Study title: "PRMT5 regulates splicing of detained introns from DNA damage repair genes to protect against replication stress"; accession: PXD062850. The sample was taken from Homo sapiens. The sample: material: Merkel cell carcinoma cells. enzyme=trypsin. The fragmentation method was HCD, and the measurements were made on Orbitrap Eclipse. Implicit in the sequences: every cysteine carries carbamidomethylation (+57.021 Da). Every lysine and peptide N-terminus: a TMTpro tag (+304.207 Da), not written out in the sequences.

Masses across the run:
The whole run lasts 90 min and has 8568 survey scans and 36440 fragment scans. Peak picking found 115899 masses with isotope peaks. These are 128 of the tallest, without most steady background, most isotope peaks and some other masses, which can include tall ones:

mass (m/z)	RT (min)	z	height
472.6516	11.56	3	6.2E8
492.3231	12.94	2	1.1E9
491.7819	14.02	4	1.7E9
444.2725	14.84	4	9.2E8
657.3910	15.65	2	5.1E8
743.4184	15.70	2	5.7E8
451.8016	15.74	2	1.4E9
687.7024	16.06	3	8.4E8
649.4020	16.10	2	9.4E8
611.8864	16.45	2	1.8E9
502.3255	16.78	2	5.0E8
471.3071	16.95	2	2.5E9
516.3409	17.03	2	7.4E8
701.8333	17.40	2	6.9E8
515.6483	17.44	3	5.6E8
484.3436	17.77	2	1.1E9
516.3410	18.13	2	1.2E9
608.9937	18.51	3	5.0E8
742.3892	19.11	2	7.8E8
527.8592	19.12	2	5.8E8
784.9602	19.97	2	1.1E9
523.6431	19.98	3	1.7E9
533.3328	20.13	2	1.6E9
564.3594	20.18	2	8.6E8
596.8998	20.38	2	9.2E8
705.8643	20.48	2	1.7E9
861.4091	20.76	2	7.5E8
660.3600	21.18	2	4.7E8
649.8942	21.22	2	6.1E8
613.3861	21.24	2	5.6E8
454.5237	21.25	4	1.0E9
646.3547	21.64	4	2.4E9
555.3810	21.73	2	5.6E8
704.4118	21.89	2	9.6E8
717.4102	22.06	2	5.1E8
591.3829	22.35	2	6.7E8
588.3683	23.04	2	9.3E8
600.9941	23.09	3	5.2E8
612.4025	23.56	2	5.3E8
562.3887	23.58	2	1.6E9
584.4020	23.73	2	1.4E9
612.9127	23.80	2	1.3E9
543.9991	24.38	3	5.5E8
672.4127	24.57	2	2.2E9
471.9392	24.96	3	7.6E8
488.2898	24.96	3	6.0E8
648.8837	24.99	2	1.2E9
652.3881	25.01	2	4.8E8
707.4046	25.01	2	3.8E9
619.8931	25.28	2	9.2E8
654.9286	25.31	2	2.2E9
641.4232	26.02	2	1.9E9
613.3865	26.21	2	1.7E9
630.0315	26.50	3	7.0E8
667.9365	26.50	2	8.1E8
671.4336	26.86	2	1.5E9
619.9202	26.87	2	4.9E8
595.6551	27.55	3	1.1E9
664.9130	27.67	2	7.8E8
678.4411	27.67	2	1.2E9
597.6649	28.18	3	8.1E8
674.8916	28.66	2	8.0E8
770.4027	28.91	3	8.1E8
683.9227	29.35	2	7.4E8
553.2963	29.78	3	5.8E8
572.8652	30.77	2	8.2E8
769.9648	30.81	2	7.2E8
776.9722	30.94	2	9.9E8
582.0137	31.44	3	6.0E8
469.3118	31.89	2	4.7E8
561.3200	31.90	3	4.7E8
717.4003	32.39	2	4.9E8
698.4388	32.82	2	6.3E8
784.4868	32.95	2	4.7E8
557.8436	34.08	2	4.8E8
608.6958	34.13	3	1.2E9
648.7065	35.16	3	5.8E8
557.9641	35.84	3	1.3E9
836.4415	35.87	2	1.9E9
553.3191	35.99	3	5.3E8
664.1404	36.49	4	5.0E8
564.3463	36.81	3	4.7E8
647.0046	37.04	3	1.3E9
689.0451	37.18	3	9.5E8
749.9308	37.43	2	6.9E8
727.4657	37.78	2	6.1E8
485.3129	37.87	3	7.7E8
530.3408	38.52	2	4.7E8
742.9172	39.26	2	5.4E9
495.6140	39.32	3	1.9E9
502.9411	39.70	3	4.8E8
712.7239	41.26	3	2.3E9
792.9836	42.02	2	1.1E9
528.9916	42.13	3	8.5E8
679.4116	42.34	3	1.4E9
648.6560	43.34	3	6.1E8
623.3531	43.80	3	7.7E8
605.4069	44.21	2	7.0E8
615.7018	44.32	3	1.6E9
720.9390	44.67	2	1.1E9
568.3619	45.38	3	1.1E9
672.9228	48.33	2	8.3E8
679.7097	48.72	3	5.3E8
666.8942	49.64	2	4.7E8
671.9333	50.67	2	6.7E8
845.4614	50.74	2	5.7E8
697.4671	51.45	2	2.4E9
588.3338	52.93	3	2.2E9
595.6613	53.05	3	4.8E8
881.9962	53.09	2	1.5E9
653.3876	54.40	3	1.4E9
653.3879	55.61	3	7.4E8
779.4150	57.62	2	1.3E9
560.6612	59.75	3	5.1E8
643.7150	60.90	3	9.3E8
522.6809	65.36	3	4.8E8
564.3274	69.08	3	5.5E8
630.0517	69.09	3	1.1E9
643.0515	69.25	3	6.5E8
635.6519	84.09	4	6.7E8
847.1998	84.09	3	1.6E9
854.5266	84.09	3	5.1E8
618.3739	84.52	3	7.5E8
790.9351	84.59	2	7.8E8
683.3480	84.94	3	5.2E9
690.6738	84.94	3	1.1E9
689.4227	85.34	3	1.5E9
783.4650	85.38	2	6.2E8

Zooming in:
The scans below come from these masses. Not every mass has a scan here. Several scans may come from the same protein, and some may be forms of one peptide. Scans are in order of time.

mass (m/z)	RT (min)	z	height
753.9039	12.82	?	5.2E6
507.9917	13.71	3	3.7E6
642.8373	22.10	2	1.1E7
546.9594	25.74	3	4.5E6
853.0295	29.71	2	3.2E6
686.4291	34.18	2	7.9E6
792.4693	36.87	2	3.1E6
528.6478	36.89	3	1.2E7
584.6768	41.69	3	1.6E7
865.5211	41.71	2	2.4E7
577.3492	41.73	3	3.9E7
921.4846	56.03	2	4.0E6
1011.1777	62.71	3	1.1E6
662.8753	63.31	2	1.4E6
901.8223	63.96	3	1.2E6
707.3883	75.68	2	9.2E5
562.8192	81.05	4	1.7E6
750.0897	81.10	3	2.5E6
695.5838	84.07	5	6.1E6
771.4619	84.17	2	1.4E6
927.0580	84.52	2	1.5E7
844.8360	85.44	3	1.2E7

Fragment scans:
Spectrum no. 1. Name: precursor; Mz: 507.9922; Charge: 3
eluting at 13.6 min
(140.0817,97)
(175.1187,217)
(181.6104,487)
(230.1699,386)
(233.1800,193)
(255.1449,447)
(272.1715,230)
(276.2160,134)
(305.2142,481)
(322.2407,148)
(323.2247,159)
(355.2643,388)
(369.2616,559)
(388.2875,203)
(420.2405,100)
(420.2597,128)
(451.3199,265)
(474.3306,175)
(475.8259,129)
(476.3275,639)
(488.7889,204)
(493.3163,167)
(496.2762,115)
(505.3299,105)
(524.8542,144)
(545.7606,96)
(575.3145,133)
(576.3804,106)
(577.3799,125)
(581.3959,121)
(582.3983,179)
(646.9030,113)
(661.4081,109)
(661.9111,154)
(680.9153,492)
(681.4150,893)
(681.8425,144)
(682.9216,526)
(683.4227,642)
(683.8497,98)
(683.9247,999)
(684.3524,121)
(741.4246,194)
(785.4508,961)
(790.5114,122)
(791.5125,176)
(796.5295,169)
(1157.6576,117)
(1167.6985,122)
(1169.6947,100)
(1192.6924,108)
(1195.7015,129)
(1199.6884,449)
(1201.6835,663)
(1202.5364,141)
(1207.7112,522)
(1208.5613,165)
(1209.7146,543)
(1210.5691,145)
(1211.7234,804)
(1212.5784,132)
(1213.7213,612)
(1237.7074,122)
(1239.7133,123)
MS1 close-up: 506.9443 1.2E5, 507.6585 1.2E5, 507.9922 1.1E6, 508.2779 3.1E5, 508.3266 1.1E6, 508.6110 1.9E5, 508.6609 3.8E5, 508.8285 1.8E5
Peaks accounted for:
mz,ion
175.1187,y1
272.1715,y2
575.3145,y5
785.4508,y7
369.2616,b1^2
474.3306,b3^2
524.8542,b4^2
255.1449,y2-NH3
305.2142,tag ion
Best candidate: KPLTTTPR
Chance of being right: 0.99
From: Ribosomal RNA processing protein 1 homolog B (RRP1B, Q14684)

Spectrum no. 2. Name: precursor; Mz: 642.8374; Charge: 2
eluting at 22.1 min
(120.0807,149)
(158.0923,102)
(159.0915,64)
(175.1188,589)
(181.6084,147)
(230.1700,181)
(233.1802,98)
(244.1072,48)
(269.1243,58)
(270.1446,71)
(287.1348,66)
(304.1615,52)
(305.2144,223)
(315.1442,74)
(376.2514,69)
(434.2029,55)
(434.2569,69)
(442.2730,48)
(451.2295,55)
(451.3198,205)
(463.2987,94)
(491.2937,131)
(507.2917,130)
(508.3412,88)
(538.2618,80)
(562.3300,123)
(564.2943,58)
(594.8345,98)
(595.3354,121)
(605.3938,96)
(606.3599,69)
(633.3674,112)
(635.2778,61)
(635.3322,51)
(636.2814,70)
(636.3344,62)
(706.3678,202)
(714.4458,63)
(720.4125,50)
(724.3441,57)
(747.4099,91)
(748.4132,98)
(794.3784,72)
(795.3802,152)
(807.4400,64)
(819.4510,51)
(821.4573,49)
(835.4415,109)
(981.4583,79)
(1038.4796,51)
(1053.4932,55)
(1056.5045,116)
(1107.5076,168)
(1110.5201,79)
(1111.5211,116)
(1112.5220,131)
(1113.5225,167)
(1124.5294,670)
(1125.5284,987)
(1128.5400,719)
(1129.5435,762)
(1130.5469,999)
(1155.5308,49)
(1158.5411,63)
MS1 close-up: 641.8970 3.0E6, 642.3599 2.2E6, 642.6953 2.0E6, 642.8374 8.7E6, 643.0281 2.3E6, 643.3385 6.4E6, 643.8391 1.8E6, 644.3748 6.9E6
Peaks accounted for:
mz,ion
175.1188,y1
304.1615,y2
451.2295,y3
538.2618,y4
794.3784,y7
491.2937,b1
562.3300,b2
633.3674,b3
747.4099,b4
158.0923,y1-NH3
287.1348,y2-NH3
434.2029,y3-NH3
635.2778,y5-NH3
463.2987,a1
120.0807,imm(F)
159.0915,imm(W)
305.2144,tag ion
Best candidate: WAANSFER
Chance of being right: 0.99
From: Leucine carboxyl methyltransferase 1 (LCMT1, Q9UIC8)

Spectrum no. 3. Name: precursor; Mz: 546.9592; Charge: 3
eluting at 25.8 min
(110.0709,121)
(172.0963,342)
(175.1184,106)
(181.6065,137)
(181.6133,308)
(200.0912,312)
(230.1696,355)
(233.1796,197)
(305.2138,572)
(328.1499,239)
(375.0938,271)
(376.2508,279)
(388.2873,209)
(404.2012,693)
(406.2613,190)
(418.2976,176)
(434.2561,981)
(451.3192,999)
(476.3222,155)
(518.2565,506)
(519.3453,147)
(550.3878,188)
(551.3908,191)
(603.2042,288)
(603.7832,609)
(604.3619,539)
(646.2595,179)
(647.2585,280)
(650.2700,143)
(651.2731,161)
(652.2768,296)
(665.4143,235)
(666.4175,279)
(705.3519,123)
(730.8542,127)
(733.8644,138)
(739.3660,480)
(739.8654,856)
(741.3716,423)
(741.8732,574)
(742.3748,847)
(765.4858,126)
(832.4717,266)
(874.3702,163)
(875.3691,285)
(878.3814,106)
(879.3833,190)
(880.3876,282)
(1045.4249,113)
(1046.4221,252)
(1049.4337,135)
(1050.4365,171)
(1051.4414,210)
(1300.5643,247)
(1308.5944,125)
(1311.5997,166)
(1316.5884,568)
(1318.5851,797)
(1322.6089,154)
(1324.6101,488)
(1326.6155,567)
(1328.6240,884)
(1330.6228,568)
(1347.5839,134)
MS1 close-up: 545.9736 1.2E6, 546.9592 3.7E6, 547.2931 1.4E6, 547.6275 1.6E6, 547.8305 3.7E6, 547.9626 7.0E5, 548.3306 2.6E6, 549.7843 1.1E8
Peaks accounted for: none
Best candidate: unknown

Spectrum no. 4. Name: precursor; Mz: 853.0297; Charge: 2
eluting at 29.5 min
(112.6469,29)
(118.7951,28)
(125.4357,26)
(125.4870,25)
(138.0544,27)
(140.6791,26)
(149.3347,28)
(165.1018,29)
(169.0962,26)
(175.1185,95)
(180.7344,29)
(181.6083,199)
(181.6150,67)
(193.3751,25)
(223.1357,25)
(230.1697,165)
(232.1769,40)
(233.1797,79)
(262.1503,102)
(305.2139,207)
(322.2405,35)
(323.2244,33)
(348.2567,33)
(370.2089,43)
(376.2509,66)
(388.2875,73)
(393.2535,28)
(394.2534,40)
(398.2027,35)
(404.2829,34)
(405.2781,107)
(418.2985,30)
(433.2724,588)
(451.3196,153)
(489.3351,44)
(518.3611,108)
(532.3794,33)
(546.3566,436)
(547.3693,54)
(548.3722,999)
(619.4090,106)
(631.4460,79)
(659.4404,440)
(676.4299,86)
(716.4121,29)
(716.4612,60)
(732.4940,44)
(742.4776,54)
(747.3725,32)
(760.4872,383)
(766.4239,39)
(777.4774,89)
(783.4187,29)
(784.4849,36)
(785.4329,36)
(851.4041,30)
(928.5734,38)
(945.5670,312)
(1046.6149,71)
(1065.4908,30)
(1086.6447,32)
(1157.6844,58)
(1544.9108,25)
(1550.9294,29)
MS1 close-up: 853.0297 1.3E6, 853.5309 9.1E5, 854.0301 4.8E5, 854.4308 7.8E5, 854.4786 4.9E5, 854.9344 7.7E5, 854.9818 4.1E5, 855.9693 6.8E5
Peaks accounted for:
mz,ion
451.3196,y1
548.3722,y2
619.4090,y3
676.4299,y4
777.4774,y5
945.5670,y7
1046.6149,y8
433.2724,b1
546.3566,b2
659.4404,b3
760.4872,b4
928.5734,b6
1086.6447,b8
1157.6844,b9
742.4776,b4-H2O
405.2781,a1
518.3611,a2
631.4460,a3
732.4940,a4
169.0962,int. PA
398.2027,int. PATGA
305.2139,tag ion
Best candidate: QLLTPATGAPK
Chance of being right: 0.99
From: DNA-directed RNA polymerase I subunit RPA1 (POLR1A, O95602)

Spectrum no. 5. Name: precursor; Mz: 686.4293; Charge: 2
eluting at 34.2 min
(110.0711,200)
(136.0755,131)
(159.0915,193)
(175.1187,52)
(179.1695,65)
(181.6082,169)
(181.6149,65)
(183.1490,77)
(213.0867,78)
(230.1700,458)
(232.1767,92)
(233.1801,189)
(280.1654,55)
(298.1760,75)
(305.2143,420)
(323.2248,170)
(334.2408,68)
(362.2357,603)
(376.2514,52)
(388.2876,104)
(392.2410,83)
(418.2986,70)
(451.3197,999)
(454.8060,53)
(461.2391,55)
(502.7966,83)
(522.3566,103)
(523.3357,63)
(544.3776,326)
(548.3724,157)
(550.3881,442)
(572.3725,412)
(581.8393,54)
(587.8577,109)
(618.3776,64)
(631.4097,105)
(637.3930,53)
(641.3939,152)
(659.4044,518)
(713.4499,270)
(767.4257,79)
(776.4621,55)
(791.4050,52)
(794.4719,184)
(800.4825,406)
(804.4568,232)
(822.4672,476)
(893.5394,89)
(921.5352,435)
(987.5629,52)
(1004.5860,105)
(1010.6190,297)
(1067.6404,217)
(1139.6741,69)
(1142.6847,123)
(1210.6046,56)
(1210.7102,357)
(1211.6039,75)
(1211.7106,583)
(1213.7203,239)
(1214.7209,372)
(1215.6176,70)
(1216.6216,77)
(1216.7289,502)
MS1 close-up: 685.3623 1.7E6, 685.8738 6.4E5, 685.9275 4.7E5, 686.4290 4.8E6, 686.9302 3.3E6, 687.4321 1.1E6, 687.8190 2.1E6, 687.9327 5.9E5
Peaks accounted for:
mz,ion
451.3197,y1
550.3881,y2
713.4499,y3
800.4825,y4
1010.6190,y6
362.2357,b1
572.3725,b3
659.4044,b4
822.4672,b5
921.5352,b6
641.3939,b4-H2O
804.4568,b5-H2O
334.2408,a1
544.3776,a3
631.4097,a4
794.4719,a5
893.5394,a6
280.1654,int. PLS-H2O
298.1760,int. PLS
461.2391,int. PLSY
136.0755,imm(Y)
305.2143,tag ion
Best candidate: GPLSYVK
Chance of being right: 0.98
From: Lathosterol oxidase (SC5D, O75845)

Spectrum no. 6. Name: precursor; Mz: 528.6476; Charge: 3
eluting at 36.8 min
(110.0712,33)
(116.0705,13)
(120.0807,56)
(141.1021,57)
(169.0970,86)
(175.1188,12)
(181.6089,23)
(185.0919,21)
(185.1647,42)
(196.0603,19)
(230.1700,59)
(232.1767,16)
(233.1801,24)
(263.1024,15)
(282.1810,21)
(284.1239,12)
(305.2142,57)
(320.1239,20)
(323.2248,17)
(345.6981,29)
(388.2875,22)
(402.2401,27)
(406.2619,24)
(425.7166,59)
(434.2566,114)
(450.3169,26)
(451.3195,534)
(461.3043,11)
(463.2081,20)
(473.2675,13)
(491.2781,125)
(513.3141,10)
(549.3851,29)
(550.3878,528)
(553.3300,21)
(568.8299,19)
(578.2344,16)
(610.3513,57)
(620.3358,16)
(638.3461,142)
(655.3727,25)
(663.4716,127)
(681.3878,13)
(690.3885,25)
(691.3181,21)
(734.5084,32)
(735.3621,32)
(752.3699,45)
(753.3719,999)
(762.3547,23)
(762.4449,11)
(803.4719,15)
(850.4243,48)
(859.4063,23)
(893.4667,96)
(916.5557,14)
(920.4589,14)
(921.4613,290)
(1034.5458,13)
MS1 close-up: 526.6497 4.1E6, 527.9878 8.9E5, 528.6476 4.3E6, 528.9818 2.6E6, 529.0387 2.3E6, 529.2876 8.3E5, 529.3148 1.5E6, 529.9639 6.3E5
Peaks accounted for:
mz,ion
451.3195,y1
550.3878,y2
663.4716,y3
734.5084,y4
434.2566,b1
491.2781,b2
638.3461,b3
753.3719,b4
850.4243,b5
921.4613,b6
1034.5458,b7
473.2675,b2-H2O
620.3358,b3-H2O
735.3621,b4-H2O
406.2619,a1
610.3513,a3
893.4667,a6
141.1021,int. PA-CO
169.0970,int. PA
263.1024,int. FD
282.1810,int. PAI
284.1239,int. DPA
320.1239,int. GFD
120.0807,imm(F)
305.2142,tag ion
Best candidate: EGFDPAIVK
Chance of being right: 0.99
From: Long-chain fatty acid transport protein 4 (SLC27A4, Q6P1M0)
Likely also present: TFHLLHTVPALDQCR, charge 4, m/z 528.79; its peaks: y1 175.1188, y3 463.2081, b2 553.3300, y4 578.2344, b3 690.3885, y5 691.3181, y6 762.3547, b4 803.4719, y7 859.4063, b5 916.5557

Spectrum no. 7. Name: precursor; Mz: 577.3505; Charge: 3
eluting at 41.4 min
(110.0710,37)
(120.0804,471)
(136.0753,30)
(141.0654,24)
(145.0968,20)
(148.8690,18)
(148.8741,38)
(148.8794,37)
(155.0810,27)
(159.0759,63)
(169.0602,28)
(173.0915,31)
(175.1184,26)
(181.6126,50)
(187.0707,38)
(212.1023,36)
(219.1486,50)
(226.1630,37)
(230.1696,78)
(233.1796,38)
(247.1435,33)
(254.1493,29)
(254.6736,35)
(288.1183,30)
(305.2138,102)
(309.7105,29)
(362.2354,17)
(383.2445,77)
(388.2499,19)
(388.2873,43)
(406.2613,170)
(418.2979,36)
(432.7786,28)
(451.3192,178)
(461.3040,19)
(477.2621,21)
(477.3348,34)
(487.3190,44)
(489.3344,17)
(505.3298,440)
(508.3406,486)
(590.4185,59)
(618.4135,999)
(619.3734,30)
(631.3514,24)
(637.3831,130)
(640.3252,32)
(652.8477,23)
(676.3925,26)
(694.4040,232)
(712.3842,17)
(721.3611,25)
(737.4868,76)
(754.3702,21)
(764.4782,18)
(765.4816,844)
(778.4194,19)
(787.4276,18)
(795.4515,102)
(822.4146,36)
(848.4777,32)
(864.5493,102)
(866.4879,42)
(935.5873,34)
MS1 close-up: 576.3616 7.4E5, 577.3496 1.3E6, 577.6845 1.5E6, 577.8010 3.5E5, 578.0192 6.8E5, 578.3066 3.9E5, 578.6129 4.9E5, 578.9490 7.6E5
Peaks accounted for:
mz,ion
451.3192,y1
226.1630,y1^2
508.3406,y2
254.6736,y2^2
637.3831,y3
694.4040,y4
795.4515,y5
866.4879,y6
406.2613,b1
505.3298,b2
618.4135,b3
765.4816,b4
864.5493,b5
935.5873,b6
619.3734,y3-H2O
676.3925,y4-H2O
778.4194,y5-NH3
848.4777,y6-H2O
487.3190,b2-H2O
477.3348,a2
590.4185,a3
737.4868,a4
141.0654,int. TG-H2O
145.0968,int. AT-CO
155.0810,int. AT-H2O
159.0759,int. TG
169.0602,int. GE-H2O
173.0915,int. AT
187.0707,int. GE
219.1486,int. FV-CO
247.1435,int. FV
288.1183,int. TGE
120.0804,imm(F)
305.2138,tag ion
Best candidate: TVIFVATGEGK
Chance of being right: 0.99
From: 6-phosphogluconolactonase (PGLS, O95336)

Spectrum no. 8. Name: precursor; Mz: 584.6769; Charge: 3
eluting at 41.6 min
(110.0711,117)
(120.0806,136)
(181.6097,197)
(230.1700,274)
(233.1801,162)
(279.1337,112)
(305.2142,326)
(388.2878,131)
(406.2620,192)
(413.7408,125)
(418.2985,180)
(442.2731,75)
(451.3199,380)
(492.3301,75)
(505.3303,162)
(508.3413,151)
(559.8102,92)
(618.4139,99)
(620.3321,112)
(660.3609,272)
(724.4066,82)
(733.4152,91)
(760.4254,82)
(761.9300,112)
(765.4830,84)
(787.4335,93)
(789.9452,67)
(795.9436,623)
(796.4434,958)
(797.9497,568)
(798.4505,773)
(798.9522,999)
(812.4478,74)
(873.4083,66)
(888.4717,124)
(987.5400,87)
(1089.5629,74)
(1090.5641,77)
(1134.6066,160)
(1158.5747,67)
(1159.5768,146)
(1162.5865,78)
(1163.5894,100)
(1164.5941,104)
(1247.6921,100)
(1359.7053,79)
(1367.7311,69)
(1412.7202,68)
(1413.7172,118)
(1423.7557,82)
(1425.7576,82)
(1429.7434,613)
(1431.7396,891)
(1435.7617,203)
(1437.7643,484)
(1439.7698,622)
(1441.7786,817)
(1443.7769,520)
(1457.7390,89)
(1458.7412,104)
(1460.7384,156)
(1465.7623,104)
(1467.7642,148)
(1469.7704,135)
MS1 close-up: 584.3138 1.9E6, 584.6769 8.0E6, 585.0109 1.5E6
Peaks accounted for:
mz,ion
451.3199,y1
508.3413,y2
888.4717,y6
987.5400,y7
1134.6066,y8
1247.6921,y9
406.2620,b1
505.3303,b2
618.4139,b3
765.4830,b4
120.0806,imm(F)
305.2142,tag ion
Best candidate: TVIFVATGEGK with a sodium ion in place of a proton (+21.982 Da); the site is not settled
Chance of being right: 0.40
Alternative assignments: something unlisted, 0.60
From: 6-phosphogluconolactonase (PGLS, O95336), if the peptide is right

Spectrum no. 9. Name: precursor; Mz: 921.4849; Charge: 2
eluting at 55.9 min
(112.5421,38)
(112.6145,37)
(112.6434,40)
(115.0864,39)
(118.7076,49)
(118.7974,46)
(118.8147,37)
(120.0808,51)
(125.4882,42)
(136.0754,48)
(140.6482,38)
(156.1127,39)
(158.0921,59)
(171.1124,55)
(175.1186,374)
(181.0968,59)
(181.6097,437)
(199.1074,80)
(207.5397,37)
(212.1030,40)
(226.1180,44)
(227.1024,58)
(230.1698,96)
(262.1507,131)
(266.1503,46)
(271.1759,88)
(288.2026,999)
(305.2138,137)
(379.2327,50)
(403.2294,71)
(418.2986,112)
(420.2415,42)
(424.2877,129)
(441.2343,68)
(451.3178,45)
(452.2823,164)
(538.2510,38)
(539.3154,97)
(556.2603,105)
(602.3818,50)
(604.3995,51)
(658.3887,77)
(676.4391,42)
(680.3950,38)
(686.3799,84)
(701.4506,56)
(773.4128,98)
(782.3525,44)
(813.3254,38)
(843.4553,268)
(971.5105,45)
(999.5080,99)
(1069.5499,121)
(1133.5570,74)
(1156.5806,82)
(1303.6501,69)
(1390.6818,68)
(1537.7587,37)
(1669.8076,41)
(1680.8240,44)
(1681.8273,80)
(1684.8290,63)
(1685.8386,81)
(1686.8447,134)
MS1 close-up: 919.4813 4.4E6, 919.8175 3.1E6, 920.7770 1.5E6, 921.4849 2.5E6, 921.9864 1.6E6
Peaks accounted for:
mz,ion
175.1186,y1
288.2026,y2
403.2294,y3
843.4553,y7
1069.5499,y9
1156.5806,y10
1303.6501,y11
1390.6818,y12
452.2823,b1
539.3154,b2
686.3799,b3
773.4128,b4
999.5080,b6
158.0921,y1-NH3
271.1759,y2-NH3
424.2877,a1
658.3887,a3
971.5105,a6
171.1124,int. PT-CO
181.0968,int. PT-H2O
199.1074,int. PT
227.1024,int. PE
441.2343,int. EPTL
556.2603,int. PTLED
120.0808,imm(F)
305.2138,tag ion
Best candidate: FSFSPEPTLEDIR
Chance of being right: 0.99
From: dCTP pyrophosphatase 1 (DCTPP1, Q9H773)

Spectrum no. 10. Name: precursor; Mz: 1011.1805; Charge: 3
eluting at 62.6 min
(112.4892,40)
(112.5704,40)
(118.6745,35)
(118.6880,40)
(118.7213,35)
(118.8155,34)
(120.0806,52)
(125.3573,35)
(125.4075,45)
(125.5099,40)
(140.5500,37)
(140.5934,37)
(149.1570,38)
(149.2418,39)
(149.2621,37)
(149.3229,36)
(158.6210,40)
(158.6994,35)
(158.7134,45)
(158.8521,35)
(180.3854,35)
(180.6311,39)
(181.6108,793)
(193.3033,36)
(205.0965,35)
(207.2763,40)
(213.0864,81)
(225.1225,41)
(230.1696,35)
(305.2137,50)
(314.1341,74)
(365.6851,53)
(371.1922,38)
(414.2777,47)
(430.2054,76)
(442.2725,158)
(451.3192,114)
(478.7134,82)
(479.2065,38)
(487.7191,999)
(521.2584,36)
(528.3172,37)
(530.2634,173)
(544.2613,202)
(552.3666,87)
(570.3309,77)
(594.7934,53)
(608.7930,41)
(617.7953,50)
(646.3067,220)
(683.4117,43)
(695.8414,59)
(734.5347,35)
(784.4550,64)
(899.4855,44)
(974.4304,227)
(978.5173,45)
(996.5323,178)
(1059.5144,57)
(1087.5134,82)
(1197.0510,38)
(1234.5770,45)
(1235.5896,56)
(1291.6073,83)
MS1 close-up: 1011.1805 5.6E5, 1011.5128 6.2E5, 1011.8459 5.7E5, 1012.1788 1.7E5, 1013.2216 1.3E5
Peaks accounted for:
mz,ion
451.3192,y1
552.3666,y2
683.4117,y3
784.4550,y4
899.4855,y5
996.5323,y6
442.2725,b1
570.3309,b2
365.6851,b3^2
430.2054,b4^2
974.4304,b5
487.7191,b5^2
1087.5134,b6
544.2613,b6^2
1234.5770,b7
617.7953,b7^2
1291.6073,b8
646.3067,b8^2
695.8414,b9^2
978.5173,y6-H2O
478.7134,b5-H2O^2
479.2065,b5-NH3^2
608.7930,b7-H2O^2
414.2777,a1
1059.5144,a6
205.0965,int. FG
213.0864,int. PD
314.1341,int. PDT
371.1922,int. QLE
120.0806,imm(F)
305.2137,tag ion
1235.5896,b7 13C
Best candidate: HQCEDIFGVQLEGAFPDTMTK
Chance of being right: 0.99
From: tRNA-dihydrouridine(47) synthase [NAD(P)(+)]-like (DUS3L, Q96G46)

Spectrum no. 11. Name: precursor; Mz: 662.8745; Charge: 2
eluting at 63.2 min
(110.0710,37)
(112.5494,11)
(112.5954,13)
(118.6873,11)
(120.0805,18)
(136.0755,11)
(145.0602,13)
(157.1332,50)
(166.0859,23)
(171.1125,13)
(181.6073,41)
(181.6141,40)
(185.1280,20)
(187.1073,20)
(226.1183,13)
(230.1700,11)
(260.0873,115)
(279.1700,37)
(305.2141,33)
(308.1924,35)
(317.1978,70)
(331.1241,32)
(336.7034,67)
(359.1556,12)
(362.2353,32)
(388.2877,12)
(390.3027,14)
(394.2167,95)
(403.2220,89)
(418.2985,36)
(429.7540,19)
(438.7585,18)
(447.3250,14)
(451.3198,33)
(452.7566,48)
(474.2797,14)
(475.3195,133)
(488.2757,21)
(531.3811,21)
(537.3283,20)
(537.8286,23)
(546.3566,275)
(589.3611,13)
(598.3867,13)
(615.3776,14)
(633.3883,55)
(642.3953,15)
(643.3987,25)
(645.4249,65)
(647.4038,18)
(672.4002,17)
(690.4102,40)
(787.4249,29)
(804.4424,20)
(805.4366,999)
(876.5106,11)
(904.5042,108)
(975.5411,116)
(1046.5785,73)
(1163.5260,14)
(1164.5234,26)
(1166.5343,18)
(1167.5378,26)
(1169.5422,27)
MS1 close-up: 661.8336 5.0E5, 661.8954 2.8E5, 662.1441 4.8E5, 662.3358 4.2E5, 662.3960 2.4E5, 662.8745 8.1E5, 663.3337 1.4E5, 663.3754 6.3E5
Peaks accounted for:
mz,ion
166.0859,y1
279.1700,y2
362.2353,b1
475.3195,b2
546.3566,b3
633.3883,b4
690.4102,b5
805.4366,b6
904.5042,b7
975.5411,b8
1046.5785,b9
615.3776,b4-H2O
672.4002,b5-H2O
787.4249,b6-H2O
447.3250,a2
876.5106,a7
145.0602,int. SG
157.1332,int. LA-CO
171.1125,int. VA
185.1280,int. LA
260.0873,int. SGD
331.1241,int. ASGD
359.1556,int. SGDV
120.0805,imm(F)
305.2141,tag ion
Best candidate: GLASGDVAAIF
Chance of being right: 0.99
From: Long-chain fatty acid transport protein 4 (SLC27A4, Q6P1M0)

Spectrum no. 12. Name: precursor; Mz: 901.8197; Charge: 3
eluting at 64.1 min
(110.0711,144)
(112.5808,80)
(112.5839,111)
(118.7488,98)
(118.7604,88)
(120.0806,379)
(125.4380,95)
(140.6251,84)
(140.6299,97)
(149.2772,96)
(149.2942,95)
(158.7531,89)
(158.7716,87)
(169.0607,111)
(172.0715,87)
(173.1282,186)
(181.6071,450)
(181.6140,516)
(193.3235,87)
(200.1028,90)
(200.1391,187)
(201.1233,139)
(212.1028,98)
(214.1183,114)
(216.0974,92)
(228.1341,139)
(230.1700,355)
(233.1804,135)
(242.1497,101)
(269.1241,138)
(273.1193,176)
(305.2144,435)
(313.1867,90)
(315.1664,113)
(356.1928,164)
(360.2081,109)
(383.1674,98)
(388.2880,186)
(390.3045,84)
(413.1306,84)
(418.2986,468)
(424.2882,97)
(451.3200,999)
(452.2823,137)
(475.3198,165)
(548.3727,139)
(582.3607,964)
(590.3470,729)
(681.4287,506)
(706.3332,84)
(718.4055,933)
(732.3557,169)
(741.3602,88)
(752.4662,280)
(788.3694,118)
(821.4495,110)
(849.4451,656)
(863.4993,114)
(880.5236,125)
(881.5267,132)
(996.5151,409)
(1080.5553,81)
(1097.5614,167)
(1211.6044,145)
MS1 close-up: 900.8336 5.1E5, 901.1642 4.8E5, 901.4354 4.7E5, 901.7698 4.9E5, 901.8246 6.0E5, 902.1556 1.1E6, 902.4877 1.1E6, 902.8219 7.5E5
Peaks accounted for:
mz,ion
451.3200,y1
582.3607,y2
681.4287,y3
752.4662,y4
880.5236,y5
418.2986,b1
475.3198,b2
590.3470,b3
718.4055,b4
849.4451,b5
996.5151,b6
1097.5614,b7
1211.6044,b8
863.4993,y5-NH3
390.3045,a1
821.4495,a5
172.0715,int. NG
173.1282,int. TV-CO
200.1028,int. QA
200.1391,int. NL-CO
201.1233,int. TV
214.1183,int. VN
216.0974,int. TN
228.1341,int. NL
242.1497,int. LQ
273.1193,int. TNG
313.1867,int. LQA
315.1664,int. TVN
356.1928,int. NLQ
120.0806,imm(F)
305.2144,tag ion
881.5267,y5 13C
Best candidate: LGDQMFTNGQTVNLQAVMK
Chance of being right: 0.99
From: DNA-directed RNA polymerase I subunit RPA1 (POLR1A, O95602)

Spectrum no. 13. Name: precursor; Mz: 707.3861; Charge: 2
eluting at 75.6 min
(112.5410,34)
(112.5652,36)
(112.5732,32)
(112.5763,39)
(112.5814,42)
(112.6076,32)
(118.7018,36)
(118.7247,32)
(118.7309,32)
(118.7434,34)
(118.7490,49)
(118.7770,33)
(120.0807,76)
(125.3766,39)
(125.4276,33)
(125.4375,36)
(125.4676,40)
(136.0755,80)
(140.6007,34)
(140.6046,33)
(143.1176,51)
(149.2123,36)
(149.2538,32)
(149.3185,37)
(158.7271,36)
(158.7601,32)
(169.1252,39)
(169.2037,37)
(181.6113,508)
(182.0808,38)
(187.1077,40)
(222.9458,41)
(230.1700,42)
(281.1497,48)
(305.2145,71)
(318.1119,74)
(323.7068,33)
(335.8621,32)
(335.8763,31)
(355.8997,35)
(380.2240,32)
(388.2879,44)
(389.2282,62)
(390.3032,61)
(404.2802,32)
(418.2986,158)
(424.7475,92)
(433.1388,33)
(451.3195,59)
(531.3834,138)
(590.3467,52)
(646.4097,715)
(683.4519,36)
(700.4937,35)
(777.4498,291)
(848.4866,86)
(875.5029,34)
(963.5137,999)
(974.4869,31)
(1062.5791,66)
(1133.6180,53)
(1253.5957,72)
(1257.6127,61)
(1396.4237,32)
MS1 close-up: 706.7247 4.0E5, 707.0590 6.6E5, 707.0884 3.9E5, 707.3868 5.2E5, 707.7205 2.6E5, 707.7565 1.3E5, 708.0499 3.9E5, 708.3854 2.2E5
Peaks accounted for:
mz,ion
182.0808,y1
281.1497,y2
418.2986,b1
531.3834,b2
646.4097,b3
777.4498,b4
848.4866,b5
963.5137,b6
1062.5791,b7
1133.6180,b8
390.3032,a1
318.1119,int. DMA
433.1388,int. DMAD
136.0755,imm(Y)
305.2145,tag ion
Best candidate: LLDMADVAVY
Chance of being right: 0.99
From: Long-chain fatty acid transport protein 4 (SLC27A4, Q6P1M0)

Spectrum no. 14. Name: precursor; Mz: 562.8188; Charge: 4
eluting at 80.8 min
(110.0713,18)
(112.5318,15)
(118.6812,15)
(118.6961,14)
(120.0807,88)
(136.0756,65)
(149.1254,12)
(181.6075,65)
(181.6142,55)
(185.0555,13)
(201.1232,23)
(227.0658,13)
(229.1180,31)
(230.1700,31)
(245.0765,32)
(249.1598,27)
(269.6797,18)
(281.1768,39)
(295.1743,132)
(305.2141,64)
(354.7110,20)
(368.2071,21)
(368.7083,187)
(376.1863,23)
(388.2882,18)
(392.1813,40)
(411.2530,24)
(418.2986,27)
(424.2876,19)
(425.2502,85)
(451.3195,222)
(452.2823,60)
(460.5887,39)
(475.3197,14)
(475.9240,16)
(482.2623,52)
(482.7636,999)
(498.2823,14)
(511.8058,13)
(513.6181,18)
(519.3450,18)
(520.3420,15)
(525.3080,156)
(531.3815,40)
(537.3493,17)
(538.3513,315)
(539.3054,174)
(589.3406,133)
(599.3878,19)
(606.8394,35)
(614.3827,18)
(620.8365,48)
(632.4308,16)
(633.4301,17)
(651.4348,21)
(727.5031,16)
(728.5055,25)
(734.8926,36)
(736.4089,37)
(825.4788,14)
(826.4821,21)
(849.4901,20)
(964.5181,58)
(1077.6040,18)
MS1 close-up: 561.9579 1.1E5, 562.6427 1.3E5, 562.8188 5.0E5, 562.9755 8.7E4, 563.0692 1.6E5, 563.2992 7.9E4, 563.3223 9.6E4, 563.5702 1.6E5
Peaks accounted for:
mz,ion
451.3195,y1
538.3513,y2
269.6797,y2^2
651.4348,y3
452.2823,b1
589.3406,b2
295.1743,b2^2
736.4089,b3
368.7083,b3^2
849.4901,b4
425.2502,b4^2
964.5181,b5
482.7636,b5^2
1077.6040,b6
539.3054,b6^2
620.8365,b7^2
734.8926,b9^2
520.3420,y2-H2O
633.4301,y3-H2O
424.2876,a1
201.1232,int. LS
227.0658,int. DE-H2O
229.1180,int. ID
245.0765,int. DE
376.1863,int. FID
392.1813,int. DIY
110.0713,imm(H)
120.0807,imm(F)
136.0756,imm(Y)
305.2141,tag ion
Best candidate: FHFIDIYLDELSK
Chance of being right: 0.99
From: Ribosomal RNA processing protein 1 homolog B (RRP1B, Q14684)

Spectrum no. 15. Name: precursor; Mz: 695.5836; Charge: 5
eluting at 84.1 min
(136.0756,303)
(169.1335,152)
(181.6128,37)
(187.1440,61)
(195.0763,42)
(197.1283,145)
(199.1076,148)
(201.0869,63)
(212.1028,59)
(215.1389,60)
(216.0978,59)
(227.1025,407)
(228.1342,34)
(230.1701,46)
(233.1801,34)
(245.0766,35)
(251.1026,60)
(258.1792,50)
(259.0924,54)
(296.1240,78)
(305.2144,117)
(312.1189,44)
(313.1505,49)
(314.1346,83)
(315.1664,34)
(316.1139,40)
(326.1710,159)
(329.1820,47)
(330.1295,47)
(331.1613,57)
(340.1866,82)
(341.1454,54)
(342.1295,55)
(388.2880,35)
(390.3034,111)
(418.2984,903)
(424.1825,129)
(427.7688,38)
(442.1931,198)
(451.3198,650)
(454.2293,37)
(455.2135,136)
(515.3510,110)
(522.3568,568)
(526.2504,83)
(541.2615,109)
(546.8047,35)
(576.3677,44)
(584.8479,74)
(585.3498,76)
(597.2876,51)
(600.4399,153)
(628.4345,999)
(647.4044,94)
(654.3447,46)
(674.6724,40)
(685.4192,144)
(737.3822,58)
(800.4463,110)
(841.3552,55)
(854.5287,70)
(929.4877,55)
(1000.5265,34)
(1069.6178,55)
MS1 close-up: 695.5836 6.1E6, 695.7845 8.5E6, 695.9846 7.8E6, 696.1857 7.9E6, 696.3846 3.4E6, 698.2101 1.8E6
Peaks accounted for:
mz,ion
451.3198,y1
522.3568,y2
685.4192,y3
800.4463,y4
929.4877,y5
1000.5265,y6
418.2984,b1
515.3510,b2
628.4345,b3
854.5287,b5
1069.6178,b7
390.3034,a1
600.4399,a3
169.1335,int. PV-CO
187.1440,int. IT-CO
197.1283,int. PV
199.1076,int. PE-CO
201.0869,int. EA
212.1028,int. NP
215.1389,int. IT
216.0978,int. SQ
227.1025,int. PE
228.1342,int. QV
245.0766,int. ED
259.0924,int. EE
296.1240,int. PES-H2O
312.1189,int. EEA-H2O
314.1346,int. PES
315.1664,int. SQV
316.1139,int. AED
326.1710,int. PVE
329.1820,int. TIN
330.1295,int. EEA
340.1866,int. IPE
341.1454,int. NPE
442.1931,int. PESQ
454.2293,int. INPE
455.2135,int. PVEE
526.2504,int. PVEEA
541.2615,int. PESQV
597.2876,int. PVEEAA
654.3447,int. PESQVI
136.0756,imm(Y)
305.2144,tag ion
Best candidate: LPIPESQVITINPELPVEEAAEDYAK
Chance of being right: 0.90
From: 6-phosphogluconolactonase (PGLS, O95336)

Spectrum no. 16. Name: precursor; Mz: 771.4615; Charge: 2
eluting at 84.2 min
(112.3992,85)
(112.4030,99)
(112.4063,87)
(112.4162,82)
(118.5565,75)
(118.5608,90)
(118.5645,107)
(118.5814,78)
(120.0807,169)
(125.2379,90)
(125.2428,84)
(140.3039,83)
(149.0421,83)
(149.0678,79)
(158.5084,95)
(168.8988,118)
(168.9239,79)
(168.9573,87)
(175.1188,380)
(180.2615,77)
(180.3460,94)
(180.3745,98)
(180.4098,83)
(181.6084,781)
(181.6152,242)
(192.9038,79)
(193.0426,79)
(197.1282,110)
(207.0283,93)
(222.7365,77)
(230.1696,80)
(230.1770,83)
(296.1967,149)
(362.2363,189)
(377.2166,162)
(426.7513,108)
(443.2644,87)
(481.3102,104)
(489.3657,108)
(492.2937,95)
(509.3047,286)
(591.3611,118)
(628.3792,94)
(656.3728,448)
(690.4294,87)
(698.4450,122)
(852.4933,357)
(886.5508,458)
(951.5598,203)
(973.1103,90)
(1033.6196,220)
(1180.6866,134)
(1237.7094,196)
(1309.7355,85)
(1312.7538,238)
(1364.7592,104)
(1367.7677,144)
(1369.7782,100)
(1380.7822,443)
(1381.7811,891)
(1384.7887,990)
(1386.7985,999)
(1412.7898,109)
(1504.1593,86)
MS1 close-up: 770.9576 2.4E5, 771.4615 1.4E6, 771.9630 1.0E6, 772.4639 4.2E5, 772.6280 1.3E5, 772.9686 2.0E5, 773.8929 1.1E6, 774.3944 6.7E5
Peaks accounted for:
mz,ion
175.1188,y1
492.2937,y4
591.3611,y5
690.4294,y6
886.5508,y8
1033.6196,y9
1180.6866,y10
362.2363,b1
509.3047,b2
656.3728,b3
852.4933,b5
951.5598,b6
481.3102,a2
628.3792,a3
296.1967,int. PVV
443.2644,int. FPVV
120.0807,imm(F)
Best candidate: GFFPVVVGFIR
Chance of being right: 0.99
From: Vesicle transport protein GOT1B (GOLT1B, Q9Y3E0)

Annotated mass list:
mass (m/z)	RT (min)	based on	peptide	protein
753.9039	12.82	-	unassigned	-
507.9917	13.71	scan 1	KPLTTTPR	RRP1B
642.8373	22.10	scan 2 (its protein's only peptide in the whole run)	WAANSFER	LCMT1 (rests on one peptide)
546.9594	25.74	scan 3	unassigned	-
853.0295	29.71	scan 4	QLLTPATGAPK	POLR1A
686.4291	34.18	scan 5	GPLSYVK	SC5D
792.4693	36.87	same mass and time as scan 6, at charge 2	EGFDPAIVK	SLC27A4
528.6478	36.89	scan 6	EGFDPAIVK	SLC27A4
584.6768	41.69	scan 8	TVIFVATGEGK and a sodium ion in place of a proton (+21.982 Da), position not fixed by the fragments (only a guess)	PGLS, if the peptide is right
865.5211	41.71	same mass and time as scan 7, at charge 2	TVIFVATGEGK	PGLS
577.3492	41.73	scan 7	TVIFVATGEGK	PGLS
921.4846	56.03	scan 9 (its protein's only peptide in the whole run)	FSFSPEPTLEDIR	DCTPP1 (rests on one peptide)
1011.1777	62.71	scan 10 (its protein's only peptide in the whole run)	HQCEDIFGVQLEGAFPDTMTK	DUS3L (rests on one peptide)
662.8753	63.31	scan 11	GLASGDVAAIF	SLC27A4
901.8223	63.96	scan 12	LGDQMFTNGQTVNLQAVMK	POLR1A
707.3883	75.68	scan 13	LLDMADVAVY	SLC27A4
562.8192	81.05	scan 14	FHFIDIYLDELSK	RRP1B
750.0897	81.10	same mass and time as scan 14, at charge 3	FHFIDIYLDELSK	RRP1B
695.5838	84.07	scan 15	LPIPESQVITINPELPVEEAAEDYAK	PGLS
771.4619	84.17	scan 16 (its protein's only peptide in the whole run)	GFFPVVVGFIR	GOLT1B (rests on one peptide)
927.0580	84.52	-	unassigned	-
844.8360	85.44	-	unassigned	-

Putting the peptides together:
- Scans 1 and 14: 2 peptides of Ribosomal RNA processing protein 1 homolog B (RRP1B, Q14684). These scans cover residues 166-178 and 742-749 of its 758 residues.
- Scans 4 and 12: 2 peptides of DNA-directed RNA polymerase I subunit RPA1 (POLR1A, O95602). These scans cover residues 315-333 and 521-531 of its 1720 residues.
- Scans 6, 11 and 13: 3 peptides of Long-chain fatty acid transport protein 4 (SLC27A4, Q6P1M0). These scans cover residues 122-132, 528-537 and 604-612 of its 643 residues.
- Scans 7 and 15: 2 peptides of 6-phosphogluconolactonase (PGLS, O95336). These scans cover residues 103-128 and 198-208 of its 258 residues. Scan 8 may belong here too.